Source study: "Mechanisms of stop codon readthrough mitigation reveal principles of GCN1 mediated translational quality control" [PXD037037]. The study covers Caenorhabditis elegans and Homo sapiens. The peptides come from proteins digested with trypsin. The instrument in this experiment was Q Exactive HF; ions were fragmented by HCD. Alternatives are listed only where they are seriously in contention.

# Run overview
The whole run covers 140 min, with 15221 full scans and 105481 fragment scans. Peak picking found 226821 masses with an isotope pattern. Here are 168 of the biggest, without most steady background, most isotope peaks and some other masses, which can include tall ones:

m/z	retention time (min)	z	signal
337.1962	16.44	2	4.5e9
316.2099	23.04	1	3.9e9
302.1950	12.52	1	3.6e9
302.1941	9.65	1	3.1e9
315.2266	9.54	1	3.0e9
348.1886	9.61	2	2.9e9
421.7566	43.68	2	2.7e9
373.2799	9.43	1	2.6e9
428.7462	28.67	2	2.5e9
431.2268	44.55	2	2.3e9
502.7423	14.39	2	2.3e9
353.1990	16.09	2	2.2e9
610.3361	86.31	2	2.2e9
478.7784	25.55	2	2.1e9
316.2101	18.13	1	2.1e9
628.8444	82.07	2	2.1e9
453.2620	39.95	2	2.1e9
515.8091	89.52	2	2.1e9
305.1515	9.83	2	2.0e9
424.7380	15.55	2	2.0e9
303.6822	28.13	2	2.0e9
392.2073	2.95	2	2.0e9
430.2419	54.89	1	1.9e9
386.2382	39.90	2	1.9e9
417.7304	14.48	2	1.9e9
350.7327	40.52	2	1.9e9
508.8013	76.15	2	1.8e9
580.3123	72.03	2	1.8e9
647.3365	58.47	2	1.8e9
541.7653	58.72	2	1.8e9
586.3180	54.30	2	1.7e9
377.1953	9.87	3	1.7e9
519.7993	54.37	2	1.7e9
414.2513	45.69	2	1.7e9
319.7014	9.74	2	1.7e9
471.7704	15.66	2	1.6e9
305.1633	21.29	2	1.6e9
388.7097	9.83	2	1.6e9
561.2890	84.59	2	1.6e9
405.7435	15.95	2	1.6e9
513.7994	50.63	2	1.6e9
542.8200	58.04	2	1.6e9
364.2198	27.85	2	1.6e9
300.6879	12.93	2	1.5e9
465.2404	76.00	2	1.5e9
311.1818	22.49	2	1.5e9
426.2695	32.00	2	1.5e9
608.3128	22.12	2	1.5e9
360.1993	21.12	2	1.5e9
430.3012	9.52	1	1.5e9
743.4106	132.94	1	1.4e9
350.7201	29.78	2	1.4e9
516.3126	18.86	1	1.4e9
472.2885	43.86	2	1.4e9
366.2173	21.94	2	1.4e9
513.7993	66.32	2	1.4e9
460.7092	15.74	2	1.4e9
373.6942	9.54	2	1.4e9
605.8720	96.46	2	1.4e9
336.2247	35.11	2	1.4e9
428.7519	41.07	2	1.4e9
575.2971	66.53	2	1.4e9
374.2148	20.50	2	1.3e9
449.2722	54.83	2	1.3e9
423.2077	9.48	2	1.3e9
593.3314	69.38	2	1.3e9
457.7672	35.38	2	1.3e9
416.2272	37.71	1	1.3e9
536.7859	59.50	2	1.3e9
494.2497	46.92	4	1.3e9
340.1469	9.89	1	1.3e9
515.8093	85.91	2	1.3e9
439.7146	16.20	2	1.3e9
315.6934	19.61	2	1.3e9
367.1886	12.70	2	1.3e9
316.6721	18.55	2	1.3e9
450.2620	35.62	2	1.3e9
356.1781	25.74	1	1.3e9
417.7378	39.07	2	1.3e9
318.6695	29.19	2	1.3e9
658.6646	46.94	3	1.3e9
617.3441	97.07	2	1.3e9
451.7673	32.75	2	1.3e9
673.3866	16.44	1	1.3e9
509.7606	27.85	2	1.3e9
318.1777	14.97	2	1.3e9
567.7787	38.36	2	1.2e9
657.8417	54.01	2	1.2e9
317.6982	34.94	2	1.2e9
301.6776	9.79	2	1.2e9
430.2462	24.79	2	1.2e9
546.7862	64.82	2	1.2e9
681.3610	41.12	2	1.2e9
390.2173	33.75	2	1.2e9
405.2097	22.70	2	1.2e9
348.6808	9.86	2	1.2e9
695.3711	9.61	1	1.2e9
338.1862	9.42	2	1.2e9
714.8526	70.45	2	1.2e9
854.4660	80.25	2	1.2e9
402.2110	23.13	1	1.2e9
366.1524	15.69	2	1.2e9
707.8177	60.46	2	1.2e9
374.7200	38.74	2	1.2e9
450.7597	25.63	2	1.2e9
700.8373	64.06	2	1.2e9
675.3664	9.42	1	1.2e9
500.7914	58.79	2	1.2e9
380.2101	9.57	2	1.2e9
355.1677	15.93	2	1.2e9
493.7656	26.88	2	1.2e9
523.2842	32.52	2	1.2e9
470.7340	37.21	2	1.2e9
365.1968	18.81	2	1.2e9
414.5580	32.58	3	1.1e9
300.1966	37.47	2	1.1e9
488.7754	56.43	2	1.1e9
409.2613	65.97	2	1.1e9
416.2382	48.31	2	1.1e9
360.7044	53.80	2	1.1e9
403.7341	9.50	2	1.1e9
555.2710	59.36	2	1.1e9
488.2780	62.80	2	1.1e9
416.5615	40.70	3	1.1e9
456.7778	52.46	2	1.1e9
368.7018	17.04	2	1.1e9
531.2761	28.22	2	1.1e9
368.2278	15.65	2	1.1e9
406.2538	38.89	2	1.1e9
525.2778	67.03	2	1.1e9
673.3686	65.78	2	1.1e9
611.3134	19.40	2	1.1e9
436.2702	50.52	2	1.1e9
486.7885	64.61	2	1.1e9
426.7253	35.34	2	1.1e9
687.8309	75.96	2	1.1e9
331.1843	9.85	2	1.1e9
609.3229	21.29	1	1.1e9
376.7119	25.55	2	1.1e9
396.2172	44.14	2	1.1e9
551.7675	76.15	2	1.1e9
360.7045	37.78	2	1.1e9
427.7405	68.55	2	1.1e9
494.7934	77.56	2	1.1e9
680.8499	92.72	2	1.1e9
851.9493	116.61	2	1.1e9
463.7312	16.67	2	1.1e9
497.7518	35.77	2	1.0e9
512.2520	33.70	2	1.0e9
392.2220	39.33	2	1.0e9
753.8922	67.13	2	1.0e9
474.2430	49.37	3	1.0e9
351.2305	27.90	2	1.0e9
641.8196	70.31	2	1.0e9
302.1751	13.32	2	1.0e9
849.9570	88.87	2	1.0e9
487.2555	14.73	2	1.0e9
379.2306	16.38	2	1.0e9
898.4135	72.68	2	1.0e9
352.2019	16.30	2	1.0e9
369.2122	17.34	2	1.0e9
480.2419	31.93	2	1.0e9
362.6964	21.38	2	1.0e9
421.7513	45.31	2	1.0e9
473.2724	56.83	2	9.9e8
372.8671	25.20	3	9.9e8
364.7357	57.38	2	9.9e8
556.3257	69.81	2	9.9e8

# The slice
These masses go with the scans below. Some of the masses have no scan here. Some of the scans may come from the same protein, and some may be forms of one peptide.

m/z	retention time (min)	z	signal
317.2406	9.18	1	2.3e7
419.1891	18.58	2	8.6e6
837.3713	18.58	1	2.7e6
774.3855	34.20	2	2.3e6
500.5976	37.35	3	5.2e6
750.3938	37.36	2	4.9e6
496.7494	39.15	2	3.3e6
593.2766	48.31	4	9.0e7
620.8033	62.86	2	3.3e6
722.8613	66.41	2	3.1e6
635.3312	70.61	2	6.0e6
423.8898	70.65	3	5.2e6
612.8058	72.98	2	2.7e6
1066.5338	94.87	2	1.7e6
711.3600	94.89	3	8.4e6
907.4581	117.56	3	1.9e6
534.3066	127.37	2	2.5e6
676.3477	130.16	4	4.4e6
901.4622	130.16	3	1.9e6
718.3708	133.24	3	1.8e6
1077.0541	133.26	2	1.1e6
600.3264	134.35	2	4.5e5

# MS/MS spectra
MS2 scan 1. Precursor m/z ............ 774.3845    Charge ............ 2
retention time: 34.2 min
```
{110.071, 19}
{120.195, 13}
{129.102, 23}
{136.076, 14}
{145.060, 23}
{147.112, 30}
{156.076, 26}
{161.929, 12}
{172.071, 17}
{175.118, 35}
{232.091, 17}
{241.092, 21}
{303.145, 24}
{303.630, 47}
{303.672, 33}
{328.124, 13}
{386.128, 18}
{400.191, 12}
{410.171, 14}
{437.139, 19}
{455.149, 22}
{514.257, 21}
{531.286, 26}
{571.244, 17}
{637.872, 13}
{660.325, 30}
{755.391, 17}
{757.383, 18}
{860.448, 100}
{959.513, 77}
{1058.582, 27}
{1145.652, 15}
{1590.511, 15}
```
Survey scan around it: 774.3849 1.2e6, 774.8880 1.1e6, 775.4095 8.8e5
What it could be: {"SGSNGSVVSLEQQQK": "firm, 99%"}
Peak identities:
147.112	y1
531.286	y4
660.325	y5
860.448	y7
959.513	y8
1058.582	y9
145.060	b2
232.091	b3
129.102	y1-H2O
514.257	y4-NH3
328.124	b4-H2O
386.128	b5-NH3
571.244	b7-H2O
172.071	internal-NG

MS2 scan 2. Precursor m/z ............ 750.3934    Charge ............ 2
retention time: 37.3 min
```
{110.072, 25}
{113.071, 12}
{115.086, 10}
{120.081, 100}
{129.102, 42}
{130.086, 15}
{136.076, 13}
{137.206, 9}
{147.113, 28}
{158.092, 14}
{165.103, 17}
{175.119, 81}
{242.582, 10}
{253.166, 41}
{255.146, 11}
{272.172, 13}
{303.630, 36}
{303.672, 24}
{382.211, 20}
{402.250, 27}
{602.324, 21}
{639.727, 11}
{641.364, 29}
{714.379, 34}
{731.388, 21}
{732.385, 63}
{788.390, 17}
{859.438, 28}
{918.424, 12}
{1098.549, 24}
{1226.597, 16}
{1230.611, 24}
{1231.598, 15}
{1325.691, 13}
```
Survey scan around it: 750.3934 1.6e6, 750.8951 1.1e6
What it could be: {"IRELEQEAEQVR": "firm, 99%"}
Peak identities:
175.119	y1
402.250	y3
602.324	y5
859.438	y7
1230.611	y10
641.364	b5
1098.549	b9
1226.597	b10
1325.691	b11
158.092	y1-NH3
253.166	b2-NH3
382.211	b3-NH3

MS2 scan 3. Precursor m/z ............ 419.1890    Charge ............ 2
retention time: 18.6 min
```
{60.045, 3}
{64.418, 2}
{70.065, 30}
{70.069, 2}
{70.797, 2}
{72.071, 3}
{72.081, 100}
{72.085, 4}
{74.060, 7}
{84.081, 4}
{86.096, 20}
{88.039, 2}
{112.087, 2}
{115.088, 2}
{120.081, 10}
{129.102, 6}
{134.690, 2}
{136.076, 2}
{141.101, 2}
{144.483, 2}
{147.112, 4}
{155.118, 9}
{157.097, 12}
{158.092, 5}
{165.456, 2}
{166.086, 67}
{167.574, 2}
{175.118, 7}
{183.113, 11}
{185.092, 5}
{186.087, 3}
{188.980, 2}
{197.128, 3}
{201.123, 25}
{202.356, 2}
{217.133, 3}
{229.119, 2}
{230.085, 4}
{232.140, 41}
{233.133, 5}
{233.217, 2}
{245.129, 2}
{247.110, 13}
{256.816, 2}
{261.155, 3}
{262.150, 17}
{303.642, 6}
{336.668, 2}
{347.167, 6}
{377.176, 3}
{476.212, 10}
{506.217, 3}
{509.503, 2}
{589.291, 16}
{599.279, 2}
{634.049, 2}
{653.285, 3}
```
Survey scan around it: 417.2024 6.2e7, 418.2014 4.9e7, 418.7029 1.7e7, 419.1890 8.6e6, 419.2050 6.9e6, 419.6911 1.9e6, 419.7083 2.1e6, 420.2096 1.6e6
What it could be: {"SPFEDSR": "firm, 99%"}
Peak identities:
175.118	y1
262.150	y2
377.176	y3
506.217	y4
653.285	y5
185.092	b2
158.092	y1-NH3
60.045	a1
157.097	a2
70.065	immonium P
88.039	immonium D
112.087	immonium R-NH3
120.081	immonium F

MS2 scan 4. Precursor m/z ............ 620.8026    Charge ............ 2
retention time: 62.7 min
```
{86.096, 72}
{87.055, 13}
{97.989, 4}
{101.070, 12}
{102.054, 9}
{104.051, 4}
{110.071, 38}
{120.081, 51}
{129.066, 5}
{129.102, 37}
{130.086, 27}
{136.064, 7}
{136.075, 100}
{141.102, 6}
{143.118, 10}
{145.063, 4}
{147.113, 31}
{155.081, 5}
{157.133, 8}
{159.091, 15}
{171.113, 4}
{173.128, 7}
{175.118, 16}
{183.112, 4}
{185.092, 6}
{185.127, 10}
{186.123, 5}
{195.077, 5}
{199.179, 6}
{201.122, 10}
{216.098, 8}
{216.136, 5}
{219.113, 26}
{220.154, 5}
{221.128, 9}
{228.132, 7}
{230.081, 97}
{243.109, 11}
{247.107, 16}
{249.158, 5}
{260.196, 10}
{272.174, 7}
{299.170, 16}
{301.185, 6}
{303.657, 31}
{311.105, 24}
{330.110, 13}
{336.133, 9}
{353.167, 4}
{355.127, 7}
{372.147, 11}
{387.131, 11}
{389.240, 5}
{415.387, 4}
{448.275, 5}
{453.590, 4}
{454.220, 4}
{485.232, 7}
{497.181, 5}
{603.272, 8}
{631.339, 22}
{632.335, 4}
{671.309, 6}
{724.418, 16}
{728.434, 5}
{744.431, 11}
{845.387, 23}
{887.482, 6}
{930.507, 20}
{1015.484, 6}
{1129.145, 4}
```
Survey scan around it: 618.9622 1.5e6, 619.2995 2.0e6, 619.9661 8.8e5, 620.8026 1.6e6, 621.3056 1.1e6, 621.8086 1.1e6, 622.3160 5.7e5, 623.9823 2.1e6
What it could be: {"YM[Oxidation]WINQELK": "firm, 99%"}
Peak identities:
147.113	y1
260.196	y2
389.240	y3
631.339	y5
744.431	y6
930.507	y7
311.105	b2
497.181	b3
129.102	y1-H2O
130.086	y1-NH3
247.107	b2-CH4SO
485.232	internal-INQE
86.096	immonium L/I
87.055	immonium N
101.070	immonium Q
102.054	immonium E
104.051	immonium M
136.075	immonium Y
159.091	immonium W

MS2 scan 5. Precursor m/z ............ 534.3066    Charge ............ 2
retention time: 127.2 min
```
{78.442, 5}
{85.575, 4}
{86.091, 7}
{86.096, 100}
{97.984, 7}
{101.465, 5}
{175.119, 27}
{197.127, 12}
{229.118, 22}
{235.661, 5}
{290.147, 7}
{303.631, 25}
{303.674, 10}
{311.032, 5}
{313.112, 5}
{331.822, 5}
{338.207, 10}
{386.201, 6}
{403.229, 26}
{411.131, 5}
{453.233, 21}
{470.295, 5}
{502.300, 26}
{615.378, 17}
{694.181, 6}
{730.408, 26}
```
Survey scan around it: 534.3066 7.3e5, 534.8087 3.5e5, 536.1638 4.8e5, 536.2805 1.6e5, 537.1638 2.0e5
What it could be: {"[Gln->pyro-Glu]-QLLDINLQK": "tentative, 40%", "something else": "tentative, 60%"}
Peak identities:
502.300	y4
615.378	y5
730.408	y6
338.207	b3
453.233	b4
197.127	a2
229.118	internal-LD
86.096	immonium L/I

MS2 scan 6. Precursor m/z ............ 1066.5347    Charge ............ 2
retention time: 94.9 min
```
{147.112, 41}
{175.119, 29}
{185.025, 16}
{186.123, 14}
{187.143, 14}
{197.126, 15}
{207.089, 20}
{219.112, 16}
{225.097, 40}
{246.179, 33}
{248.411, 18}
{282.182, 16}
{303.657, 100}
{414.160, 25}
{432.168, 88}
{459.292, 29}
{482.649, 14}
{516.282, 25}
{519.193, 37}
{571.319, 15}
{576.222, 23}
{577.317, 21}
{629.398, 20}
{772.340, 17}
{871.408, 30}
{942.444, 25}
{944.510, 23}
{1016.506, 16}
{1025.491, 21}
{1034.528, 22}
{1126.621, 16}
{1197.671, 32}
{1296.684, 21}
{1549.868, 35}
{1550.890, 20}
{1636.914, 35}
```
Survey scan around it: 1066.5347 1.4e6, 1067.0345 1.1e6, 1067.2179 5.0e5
What it could be: {"YMHSGPVVAM[Oxidation]VWEGLNVVK": "firm, 99%"}
Peak identities:
147.112	y1
246.179	y2
459.292	y4
629.398	y6
944.510	y8
432.168	b3
519.193	b4
576.222	b5
772.340	b7
871.408	b8
942.444	b9
1126.621	y10-CH4SO
1549.868	y15-CH4SO
414.160	b3-H2O
1034.528	p-CH4SO++

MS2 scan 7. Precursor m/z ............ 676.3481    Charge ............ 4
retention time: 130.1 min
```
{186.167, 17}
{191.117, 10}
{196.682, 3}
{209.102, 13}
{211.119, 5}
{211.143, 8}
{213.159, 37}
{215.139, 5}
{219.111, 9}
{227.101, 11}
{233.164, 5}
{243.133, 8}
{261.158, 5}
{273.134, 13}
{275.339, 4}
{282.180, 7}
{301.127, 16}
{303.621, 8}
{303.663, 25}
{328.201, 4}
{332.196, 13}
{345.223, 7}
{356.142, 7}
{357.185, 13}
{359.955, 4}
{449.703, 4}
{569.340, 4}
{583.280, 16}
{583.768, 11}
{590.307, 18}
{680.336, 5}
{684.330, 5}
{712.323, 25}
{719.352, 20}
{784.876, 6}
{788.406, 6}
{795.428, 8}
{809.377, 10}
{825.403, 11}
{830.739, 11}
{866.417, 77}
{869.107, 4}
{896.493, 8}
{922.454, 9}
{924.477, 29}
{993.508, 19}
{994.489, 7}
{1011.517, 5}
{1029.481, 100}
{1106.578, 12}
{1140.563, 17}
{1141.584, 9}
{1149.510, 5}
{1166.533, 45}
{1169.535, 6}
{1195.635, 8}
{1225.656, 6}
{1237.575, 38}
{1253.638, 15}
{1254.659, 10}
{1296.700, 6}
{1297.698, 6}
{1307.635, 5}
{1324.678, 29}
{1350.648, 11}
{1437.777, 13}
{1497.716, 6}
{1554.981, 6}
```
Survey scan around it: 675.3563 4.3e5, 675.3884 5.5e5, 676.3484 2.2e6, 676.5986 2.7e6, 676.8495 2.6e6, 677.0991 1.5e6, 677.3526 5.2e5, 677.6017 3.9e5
What it could be: {"VLEARPEEPIAFLAHYFENMGLR": "firm, 99%"}
Peak identities:
345.223	y3
590.307	y5
719.352	y6
866.417	y7
1029.481	y8
1166.533	y9
583.768	y9++
1237.575	y10
1350.648	y11
1497.716	y12
784.876	y13++
830.739	y21+++
213.159	b2
569.340	b5
795.428	b7
924.477	b8
328.201	y3-NH3
1149.510	y9-NH3
191.117	internal-AF-CO
209.102	internal-AH
211.143	internal-PI
215.139	internal-LE-CO
219.111	internal-AF
227.101	internal-PE
233.164	internal-FL-CO
243.133	internal-LE
261.158	internal-FL
273.134	internal-HY-CO
282.180	internal-PIA
301.127	internal-HY
332.196	internal-IAF
356.142	internal-PEE
357.185	internal-EAR

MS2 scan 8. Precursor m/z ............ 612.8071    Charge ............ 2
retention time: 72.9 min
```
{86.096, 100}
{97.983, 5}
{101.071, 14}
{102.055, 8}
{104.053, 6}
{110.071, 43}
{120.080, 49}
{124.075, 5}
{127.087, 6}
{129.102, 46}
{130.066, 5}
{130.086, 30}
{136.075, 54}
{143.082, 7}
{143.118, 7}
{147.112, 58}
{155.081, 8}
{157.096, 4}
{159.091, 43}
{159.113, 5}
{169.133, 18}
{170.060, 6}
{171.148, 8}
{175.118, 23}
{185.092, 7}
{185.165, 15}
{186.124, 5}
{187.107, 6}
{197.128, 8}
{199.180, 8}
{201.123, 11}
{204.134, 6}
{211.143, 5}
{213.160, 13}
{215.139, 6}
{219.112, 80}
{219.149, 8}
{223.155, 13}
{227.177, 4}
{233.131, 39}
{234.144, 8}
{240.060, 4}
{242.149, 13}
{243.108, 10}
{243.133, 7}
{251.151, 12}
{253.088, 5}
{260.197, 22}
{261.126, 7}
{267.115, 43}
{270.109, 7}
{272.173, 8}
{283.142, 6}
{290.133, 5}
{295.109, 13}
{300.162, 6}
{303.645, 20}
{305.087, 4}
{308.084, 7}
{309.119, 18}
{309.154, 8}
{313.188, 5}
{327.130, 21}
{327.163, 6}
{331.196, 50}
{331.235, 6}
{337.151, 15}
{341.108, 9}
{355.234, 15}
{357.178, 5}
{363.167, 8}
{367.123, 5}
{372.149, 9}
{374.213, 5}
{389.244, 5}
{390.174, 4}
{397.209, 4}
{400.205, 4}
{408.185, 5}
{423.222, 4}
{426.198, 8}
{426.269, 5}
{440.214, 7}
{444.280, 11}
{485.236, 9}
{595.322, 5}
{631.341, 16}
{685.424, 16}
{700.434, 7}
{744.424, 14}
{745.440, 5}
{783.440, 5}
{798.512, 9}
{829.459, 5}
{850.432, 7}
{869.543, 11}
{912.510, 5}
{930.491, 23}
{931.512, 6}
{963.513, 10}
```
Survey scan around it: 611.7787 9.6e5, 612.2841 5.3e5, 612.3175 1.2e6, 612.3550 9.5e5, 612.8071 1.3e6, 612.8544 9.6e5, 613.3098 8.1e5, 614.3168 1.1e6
Relative to scan 4, this peptide measures about 15.99 Da lighter. Shared peaks include that scan's y1, y2, y3, y5, y6 and y7. Shifted by that mass: that scan's b2 to 295.109.
What it could be: {"YMWINQELK": "firm, 99%"}
Peak identities:
147.112	y1
260.197	y2
389.244	y3
631.341	y5
744.424	y6
930.491	y7
295.109	b2
129.102	y1-H2O
130.086	y1-NH3
267.115	a2
372.149	internal-NQE
485.236	internal-INQE
86.096	immonium L/I
101.071	immonium Q
102.055	immonium E
104.053	immonium M
136.075	immonium Y
159.091	immonium W

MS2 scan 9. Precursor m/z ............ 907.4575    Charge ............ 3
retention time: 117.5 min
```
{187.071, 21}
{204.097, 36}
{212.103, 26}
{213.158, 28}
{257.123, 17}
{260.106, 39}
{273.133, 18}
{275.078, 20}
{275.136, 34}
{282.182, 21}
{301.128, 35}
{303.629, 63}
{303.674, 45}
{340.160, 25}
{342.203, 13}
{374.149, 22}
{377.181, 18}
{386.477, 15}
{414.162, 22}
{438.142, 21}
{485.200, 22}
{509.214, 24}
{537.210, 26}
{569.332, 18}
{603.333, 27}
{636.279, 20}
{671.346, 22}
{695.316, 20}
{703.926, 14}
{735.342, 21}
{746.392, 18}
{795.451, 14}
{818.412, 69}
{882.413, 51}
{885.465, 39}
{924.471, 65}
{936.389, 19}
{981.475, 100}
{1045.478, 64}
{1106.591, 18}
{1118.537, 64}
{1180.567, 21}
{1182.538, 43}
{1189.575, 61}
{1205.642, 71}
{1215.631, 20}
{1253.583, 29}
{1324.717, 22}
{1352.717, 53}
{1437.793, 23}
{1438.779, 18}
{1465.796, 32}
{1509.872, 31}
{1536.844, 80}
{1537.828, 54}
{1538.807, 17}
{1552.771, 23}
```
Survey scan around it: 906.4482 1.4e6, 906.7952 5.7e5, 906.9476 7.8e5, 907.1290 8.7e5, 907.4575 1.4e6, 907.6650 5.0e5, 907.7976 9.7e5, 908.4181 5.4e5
What it could be: {"VLEARPEEPIAFLAHYFENM[Oxidation]GLR picked at isotope +2": "firm, 99%"}
Peak identities:
735.342	y6
882.413	y7
1045.478	y8
1182.538	y9
1253.583	y10
213.158	b2
342.203	b3
569.332	b5
795.451	b7
924.471	b8
1205.642	b11
603.333	b11++
1352.717	b12
1465.796	b13
1536.844	b14
671.346	y6-CH4SO
818.412	y7-CH4SO
981.475	y8-CH4SO
1118.537	y9-CH4SO
1189.575	y10-CH4SO
1180.567	y20-NH3++
1324.717	a12
885.465	p-CH4SO+++
282.182	internal-PIA

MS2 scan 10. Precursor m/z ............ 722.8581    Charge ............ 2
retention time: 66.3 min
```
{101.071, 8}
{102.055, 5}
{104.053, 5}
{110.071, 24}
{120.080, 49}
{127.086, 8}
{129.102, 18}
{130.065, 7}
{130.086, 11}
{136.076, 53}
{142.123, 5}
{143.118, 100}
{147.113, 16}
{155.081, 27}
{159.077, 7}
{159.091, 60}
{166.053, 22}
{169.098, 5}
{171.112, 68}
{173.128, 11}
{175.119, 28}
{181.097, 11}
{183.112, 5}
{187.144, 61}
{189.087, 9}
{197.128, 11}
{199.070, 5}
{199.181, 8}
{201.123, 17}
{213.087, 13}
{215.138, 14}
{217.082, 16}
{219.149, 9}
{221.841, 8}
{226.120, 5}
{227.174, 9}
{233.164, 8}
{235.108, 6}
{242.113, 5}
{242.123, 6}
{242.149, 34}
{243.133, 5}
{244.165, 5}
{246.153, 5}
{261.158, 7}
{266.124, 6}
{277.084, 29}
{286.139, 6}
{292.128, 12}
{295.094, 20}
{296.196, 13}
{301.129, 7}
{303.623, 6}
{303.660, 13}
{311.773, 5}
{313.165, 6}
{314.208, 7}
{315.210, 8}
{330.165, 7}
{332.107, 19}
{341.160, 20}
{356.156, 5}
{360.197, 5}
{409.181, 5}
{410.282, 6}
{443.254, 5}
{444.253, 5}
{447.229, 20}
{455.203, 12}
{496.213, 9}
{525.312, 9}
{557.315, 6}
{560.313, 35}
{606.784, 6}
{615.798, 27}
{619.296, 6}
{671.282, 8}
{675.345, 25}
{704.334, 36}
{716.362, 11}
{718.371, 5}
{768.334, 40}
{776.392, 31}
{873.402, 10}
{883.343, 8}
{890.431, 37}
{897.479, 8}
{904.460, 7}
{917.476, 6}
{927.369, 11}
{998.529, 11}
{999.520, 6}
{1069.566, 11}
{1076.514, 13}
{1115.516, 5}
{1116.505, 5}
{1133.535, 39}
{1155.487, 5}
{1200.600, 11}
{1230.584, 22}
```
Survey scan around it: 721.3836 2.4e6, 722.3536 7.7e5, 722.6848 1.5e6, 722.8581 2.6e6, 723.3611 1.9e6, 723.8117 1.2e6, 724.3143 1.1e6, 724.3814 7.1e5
What it could be: {"TLPGWNTDISNAR": "firm, 99%"}
Peak identities:
175.119	y1
246.153	y2
360.197	y3
447.229	y4
560.313	y5
675.345	y6
776.392	y7
890.431	y8
1076.514	y9
1133.535	y10
1230.584	y11
615.798	y11++
215.138	b2
873.402	y8-NH3
1115.516	y10-H2O
1116.505	y10-NH3
606.784	y11-H2O++
197.128	b2-H2O
187.144	a2
330.165	internal-TDI
341.160	internal-PGW
455.203	internal-PGWN
671.282	internal-PGWNTD
159.091	immonium W

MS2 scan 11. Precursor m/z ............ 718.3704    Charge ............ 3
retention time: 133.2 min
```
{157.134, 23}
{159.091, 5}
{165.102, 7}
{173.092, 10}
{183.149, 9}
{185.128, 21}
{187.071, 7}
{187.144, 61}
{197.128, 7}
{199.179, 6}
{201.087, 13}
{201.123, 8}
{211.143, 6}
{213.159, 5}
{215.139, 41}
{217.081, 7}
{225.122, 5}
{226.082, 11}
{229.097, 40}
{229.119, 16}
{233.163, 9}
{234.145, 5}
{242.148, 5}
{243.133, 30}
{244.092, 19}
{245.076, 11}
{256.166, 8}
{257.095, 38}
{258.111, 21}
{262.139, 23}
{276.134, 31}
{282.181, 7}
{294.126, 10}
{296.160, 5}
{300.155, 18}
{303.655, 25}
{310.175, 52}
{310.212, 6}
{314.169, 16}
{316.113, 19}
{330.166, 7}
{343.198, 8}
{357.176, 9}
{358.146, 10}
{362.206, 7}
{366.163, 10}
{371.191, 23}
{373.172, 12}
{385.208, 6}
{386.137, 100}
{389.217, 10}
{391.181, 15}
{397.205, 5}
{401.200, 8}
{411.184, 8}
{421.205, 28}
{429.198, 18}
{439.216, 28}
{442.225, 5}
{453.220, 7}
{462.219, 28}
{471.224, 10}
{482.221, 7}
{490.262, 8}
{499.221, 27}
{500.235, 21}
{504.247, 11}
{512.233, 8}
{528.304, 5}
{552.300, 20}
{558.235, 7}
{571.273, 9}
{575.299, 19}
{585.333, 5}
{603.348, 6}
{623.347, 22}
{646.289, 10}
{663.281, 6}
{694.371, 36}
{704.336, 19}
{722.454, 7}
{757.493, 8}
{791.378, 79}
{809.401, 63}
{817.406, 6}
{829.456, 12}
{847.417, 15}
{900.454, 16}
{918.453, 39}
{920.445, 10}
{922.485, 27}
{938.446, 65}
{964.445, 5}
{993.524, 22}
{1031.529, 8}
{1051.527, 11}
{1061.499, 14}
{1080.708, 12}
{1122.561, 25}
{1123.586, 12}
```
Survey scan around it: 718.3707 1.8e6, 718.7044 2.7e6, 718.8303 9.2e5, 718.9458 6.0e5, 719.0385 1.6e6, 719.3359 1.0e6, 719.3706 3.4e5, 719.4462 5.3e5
What it could be: {"TLFQLDEAIEALDAAIEYK": "firm, 99%"}
Peak identities:
310.175	y2
439.216	y3
552.300	y4
694.371	y6
809.401	y7
922.485	y8
993.524	y9
1122.561	y10
215.139	b2
362.206	b3
490.262	b4
603.348	b5
847.417	b7
918.453	b8
1031.529	b9
421.205	y3-H2O
197.128	b2-H2O
585.333	b5-H2O
187.144	a2
256.166	internal-AAI
296.160	internal-EAI-H2O
300.155	internal-ALD
314.169	internal-EAI
316.113	internal-DEA
357.176	internal-QLD
371.191	internal-ALDA
385.208	internal-AIEA
389.217	internal-LFQ
429.198	internal-LDEA
504.247	internal-FQLD

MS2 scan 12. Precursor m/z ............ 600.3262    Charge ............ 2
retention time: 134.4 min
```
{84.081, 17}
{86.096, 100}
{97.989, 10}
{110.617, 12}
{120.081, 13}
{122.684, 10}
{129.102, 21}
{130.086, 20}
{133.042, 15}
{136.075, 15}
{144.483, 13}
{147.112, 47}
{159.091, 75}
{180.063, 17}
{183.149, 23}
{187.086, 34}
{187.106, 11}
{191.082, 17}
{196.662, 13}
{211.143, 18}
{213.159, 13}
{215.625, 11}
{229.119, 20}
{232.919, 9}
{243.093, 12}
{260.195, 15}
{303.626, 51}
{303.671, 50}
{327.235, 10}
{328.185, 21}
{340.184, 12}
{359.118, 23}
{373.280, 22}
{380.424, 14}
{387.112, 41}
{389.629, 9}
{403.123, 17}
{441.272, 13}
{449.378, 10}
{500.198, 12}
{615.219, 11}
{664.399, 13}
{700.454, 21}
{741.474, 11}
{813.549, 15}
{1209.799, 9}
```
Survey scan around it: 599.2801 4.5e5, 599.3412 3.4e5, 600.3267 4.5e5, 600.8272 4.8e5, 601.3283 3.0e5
What it could be: {"C[Pyro-carbamidomethyl]GWLDLVLLK": "fair, 70%", "something else": "speculative, 30%"}
Peak identities:
147.112	y1
260.195	y2
373.280	y3
700.454	y6
813.549	y7
387.112	b3
500.198	b4
615.219	b5
129.102	y1-H2O
130.086	y1-NH3
359.118	a3
213.159	internal-LV
229.119	internal-LD
328.185	internal-DLV
441.272	internal-LDLV
84.081	immonium K-NH3
86.096	immonium L/I
159.091	immonium W

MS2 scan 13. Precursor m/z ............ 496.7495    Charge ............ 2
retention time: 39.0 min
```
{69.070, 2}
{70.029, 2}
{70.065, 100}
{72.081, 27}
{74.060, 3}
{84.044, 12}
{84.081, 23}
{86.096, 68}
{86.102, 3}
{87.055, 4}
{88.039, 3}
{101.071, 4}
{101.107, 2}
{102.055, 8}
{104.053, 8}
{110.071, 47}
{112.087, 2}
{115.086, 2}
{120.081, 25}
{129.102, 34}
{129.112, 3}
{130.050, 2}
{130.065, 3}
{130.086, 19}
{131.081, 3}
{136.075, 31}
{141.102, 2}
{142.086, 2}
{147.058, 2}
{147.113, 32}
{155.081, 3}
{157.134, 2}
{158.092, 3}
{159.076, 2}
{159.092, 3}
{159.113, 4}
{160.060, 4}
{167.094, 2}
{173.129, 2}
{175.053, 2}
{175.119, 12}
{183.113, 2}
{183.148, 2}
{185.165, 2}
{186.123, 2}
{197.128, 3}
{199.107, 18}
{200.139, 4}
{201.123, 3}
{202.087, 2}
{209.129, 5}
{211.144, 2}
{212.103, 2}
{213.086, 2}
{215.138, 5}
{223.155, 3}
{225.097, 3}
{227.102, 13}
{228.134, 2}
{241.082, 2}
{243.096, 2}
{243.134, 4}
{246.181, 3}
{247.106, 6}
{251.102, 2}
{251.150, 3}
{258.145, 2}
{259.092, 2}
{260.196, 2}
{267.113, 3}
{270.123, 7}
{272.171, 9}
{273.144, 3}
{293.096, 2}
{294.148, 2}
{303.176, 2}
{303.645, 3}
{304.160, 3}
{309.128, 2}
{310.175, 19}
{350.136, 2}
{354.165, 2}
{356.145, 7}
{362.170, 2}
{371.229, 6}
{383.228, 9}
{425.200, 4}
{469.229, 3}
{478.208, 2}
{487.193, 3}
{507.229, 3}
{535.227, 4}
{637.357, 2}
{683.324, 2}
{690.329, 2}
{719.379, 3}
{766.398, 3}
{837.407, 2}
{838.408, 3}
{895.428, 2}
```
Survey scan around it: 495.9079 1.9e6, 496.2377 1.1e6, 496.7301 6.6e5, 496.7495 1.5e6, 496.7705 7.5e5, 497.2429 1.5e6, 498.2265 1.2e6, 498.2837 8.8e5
What it could be: {"PEELVDYK": "firm, 99%"}
Peak identities:
147.113	y1
310.175	y2
425.200	y3
637.357	y5
766.398	y6
227.102	b2
356.145	b3
469.229	b4
683.324	b6
129.102	y1-H2O
130.086	y1-NH3
199.107	a2
215.138	internal-EL-CO
241.082	internal-EE-H2O
243.134	internal-EL
259.092	internal-EE
70.065	immonium P
72.081	immonium V
84.044	immonium E-H2O
84.081	immonium K-NH3
86.096	immonium L/I
88.039	immonium D
101.107	immonium K
102.055	immonium E
136.075	immonium Y

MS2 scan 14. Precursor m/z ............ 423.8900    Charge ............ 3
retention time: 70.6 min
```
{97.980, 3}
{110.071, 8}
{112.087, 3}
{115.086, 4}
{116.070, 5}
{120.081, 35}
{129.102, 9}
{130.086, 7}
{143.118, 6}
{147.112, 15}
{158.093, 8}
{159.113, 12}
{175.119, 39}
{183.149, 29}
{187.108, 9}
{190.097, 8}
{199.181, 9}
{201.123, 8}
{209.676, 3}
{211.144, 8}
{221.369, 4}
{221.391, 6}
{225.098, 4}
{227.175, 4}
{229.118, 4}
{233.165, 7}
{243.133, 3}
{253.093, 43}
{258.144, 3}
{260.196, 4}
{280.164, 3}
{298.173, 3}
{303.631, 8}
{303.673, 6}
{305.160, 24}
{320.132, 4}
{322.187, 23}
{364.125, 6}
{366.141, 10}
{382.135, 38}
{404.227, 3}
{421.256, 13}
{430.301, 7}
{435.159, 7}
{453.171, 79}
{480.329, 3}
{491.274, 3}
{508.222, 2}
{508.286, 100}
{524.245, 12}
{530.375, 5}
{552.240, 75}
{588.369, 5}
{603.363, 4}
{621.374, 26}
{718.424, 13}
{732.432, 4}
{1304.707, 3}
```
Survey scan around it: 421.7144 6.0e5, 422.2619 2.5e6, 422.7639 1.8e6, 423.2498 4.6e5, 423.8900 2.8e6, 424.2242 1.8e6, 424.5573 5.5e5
What it could be: {"DHEAVPLSVFR": "firm, 99%"}
Peak identities:
175.119	y1
322.187	y2
421.256	y3
508.286	y4
621.374	y5
718.424	y6
253.093	b2
382.135	b3
453.171	b4
552.240	b5
158.093	y1-NH3
305.160	y2-NH3
404.227	y3-NH3
603.363	y5-H2O
364.125	b3-H2O
435.159	b4-H2O
225.098	a2
524.245	a5
159.113	internal-SV-CO
183.149	internal-PL-CO
187.108	internal-SV
201.123	internal-LS
211.144	internal-PL
280.164	internal-PLS-H2O
298.173	internal-PLS
110.071	immonium H
112.087	immonium R-NH3
120.081	immonium F

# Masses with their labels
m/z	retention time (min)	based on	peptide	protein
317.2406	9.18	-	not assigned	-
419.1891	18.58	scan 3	SPFEDSR	IRS4
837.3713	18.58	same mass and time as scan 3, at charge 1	SPFEDSR	IRS4
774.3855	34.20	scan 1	SGSNGSVVSLEQQQK	KIF7
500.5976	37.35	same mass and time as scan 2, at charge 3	IRELEQEAEQVR	KIF7
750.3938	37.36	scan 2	IRELEQEAEQVR	KIF7
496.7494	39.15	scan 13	PEELVDYK	NME2 (or a close relative)
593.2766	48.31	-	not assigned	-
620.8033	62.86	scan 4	YM[Oxidation]WINQELK	KIF7
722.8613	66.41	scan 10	TLPGWNTDISNAR	ADSS2
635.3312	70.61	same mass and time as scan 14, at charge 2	DHEAVPLSVFR	TPGS1
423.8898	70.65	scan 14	DHEAVPLSVFR	TPGS1
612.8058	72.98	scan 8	YMWINQELK	KIF7
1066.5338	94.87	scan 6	YMHSGPVVAM[Oxidation]VWEGLNVVK	a variant or close relative of NME2
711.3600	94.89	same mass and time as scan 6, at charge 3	YMHSGPVVAM[Oxidation]VWEGLNVVK	a variant or close relative of NME2
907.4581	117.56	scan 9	VLEARPEEPIAFLAHYFENM[Oxidation]GLR picked at isotope +2	TPGS1
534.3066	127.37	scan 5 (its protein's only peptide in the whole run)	[Gln->pyro-Glu]-QLLDINLQK (only a guess)	saeg-1, if the peptide is right (rests on one peptide)
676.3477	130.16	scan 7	VLEARPEEPIAFLAHYFENMGLR	TPGS1
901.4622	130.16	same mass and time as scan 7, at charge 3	VLEARPEEPIAFLAHYFENMGLR	TPGS1
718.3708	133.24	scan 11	TLFQLDEAIEALDAAIEYK	KIF7
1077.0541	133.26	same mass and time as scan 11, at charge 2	TLFQLDEAIEALDAAIEYK	KIF7
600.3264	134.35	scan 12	C[Pyro-carbamidomethyl]GWLDLVLLK (uncertain)	ADSS2, if the peptide is right

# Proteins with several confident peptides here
- Scans 1, 2, 4, 8 and 11: 4 peptides of Kinesin-like protein KIF7 (KIF7, Q2M1P5, Homo sapiens). These scans cover residues 745-756, 893-907, 1041-1059 and 1200-1208 of its 1343 residues.
- Scans 6 and 13: 2 peptides of Nucleoside diphosphate kinase B (NME2, P22392, Homo sapiens) or of its close relatives.
- Scans 7, 9 and 14: 2 peptides of Tubulin polyglutamylase complex subunit 1 (TPGS1, Q6ZTW0, Homo sapiens). These scans cover residues 55-77 and 172-182 of its 290 residues.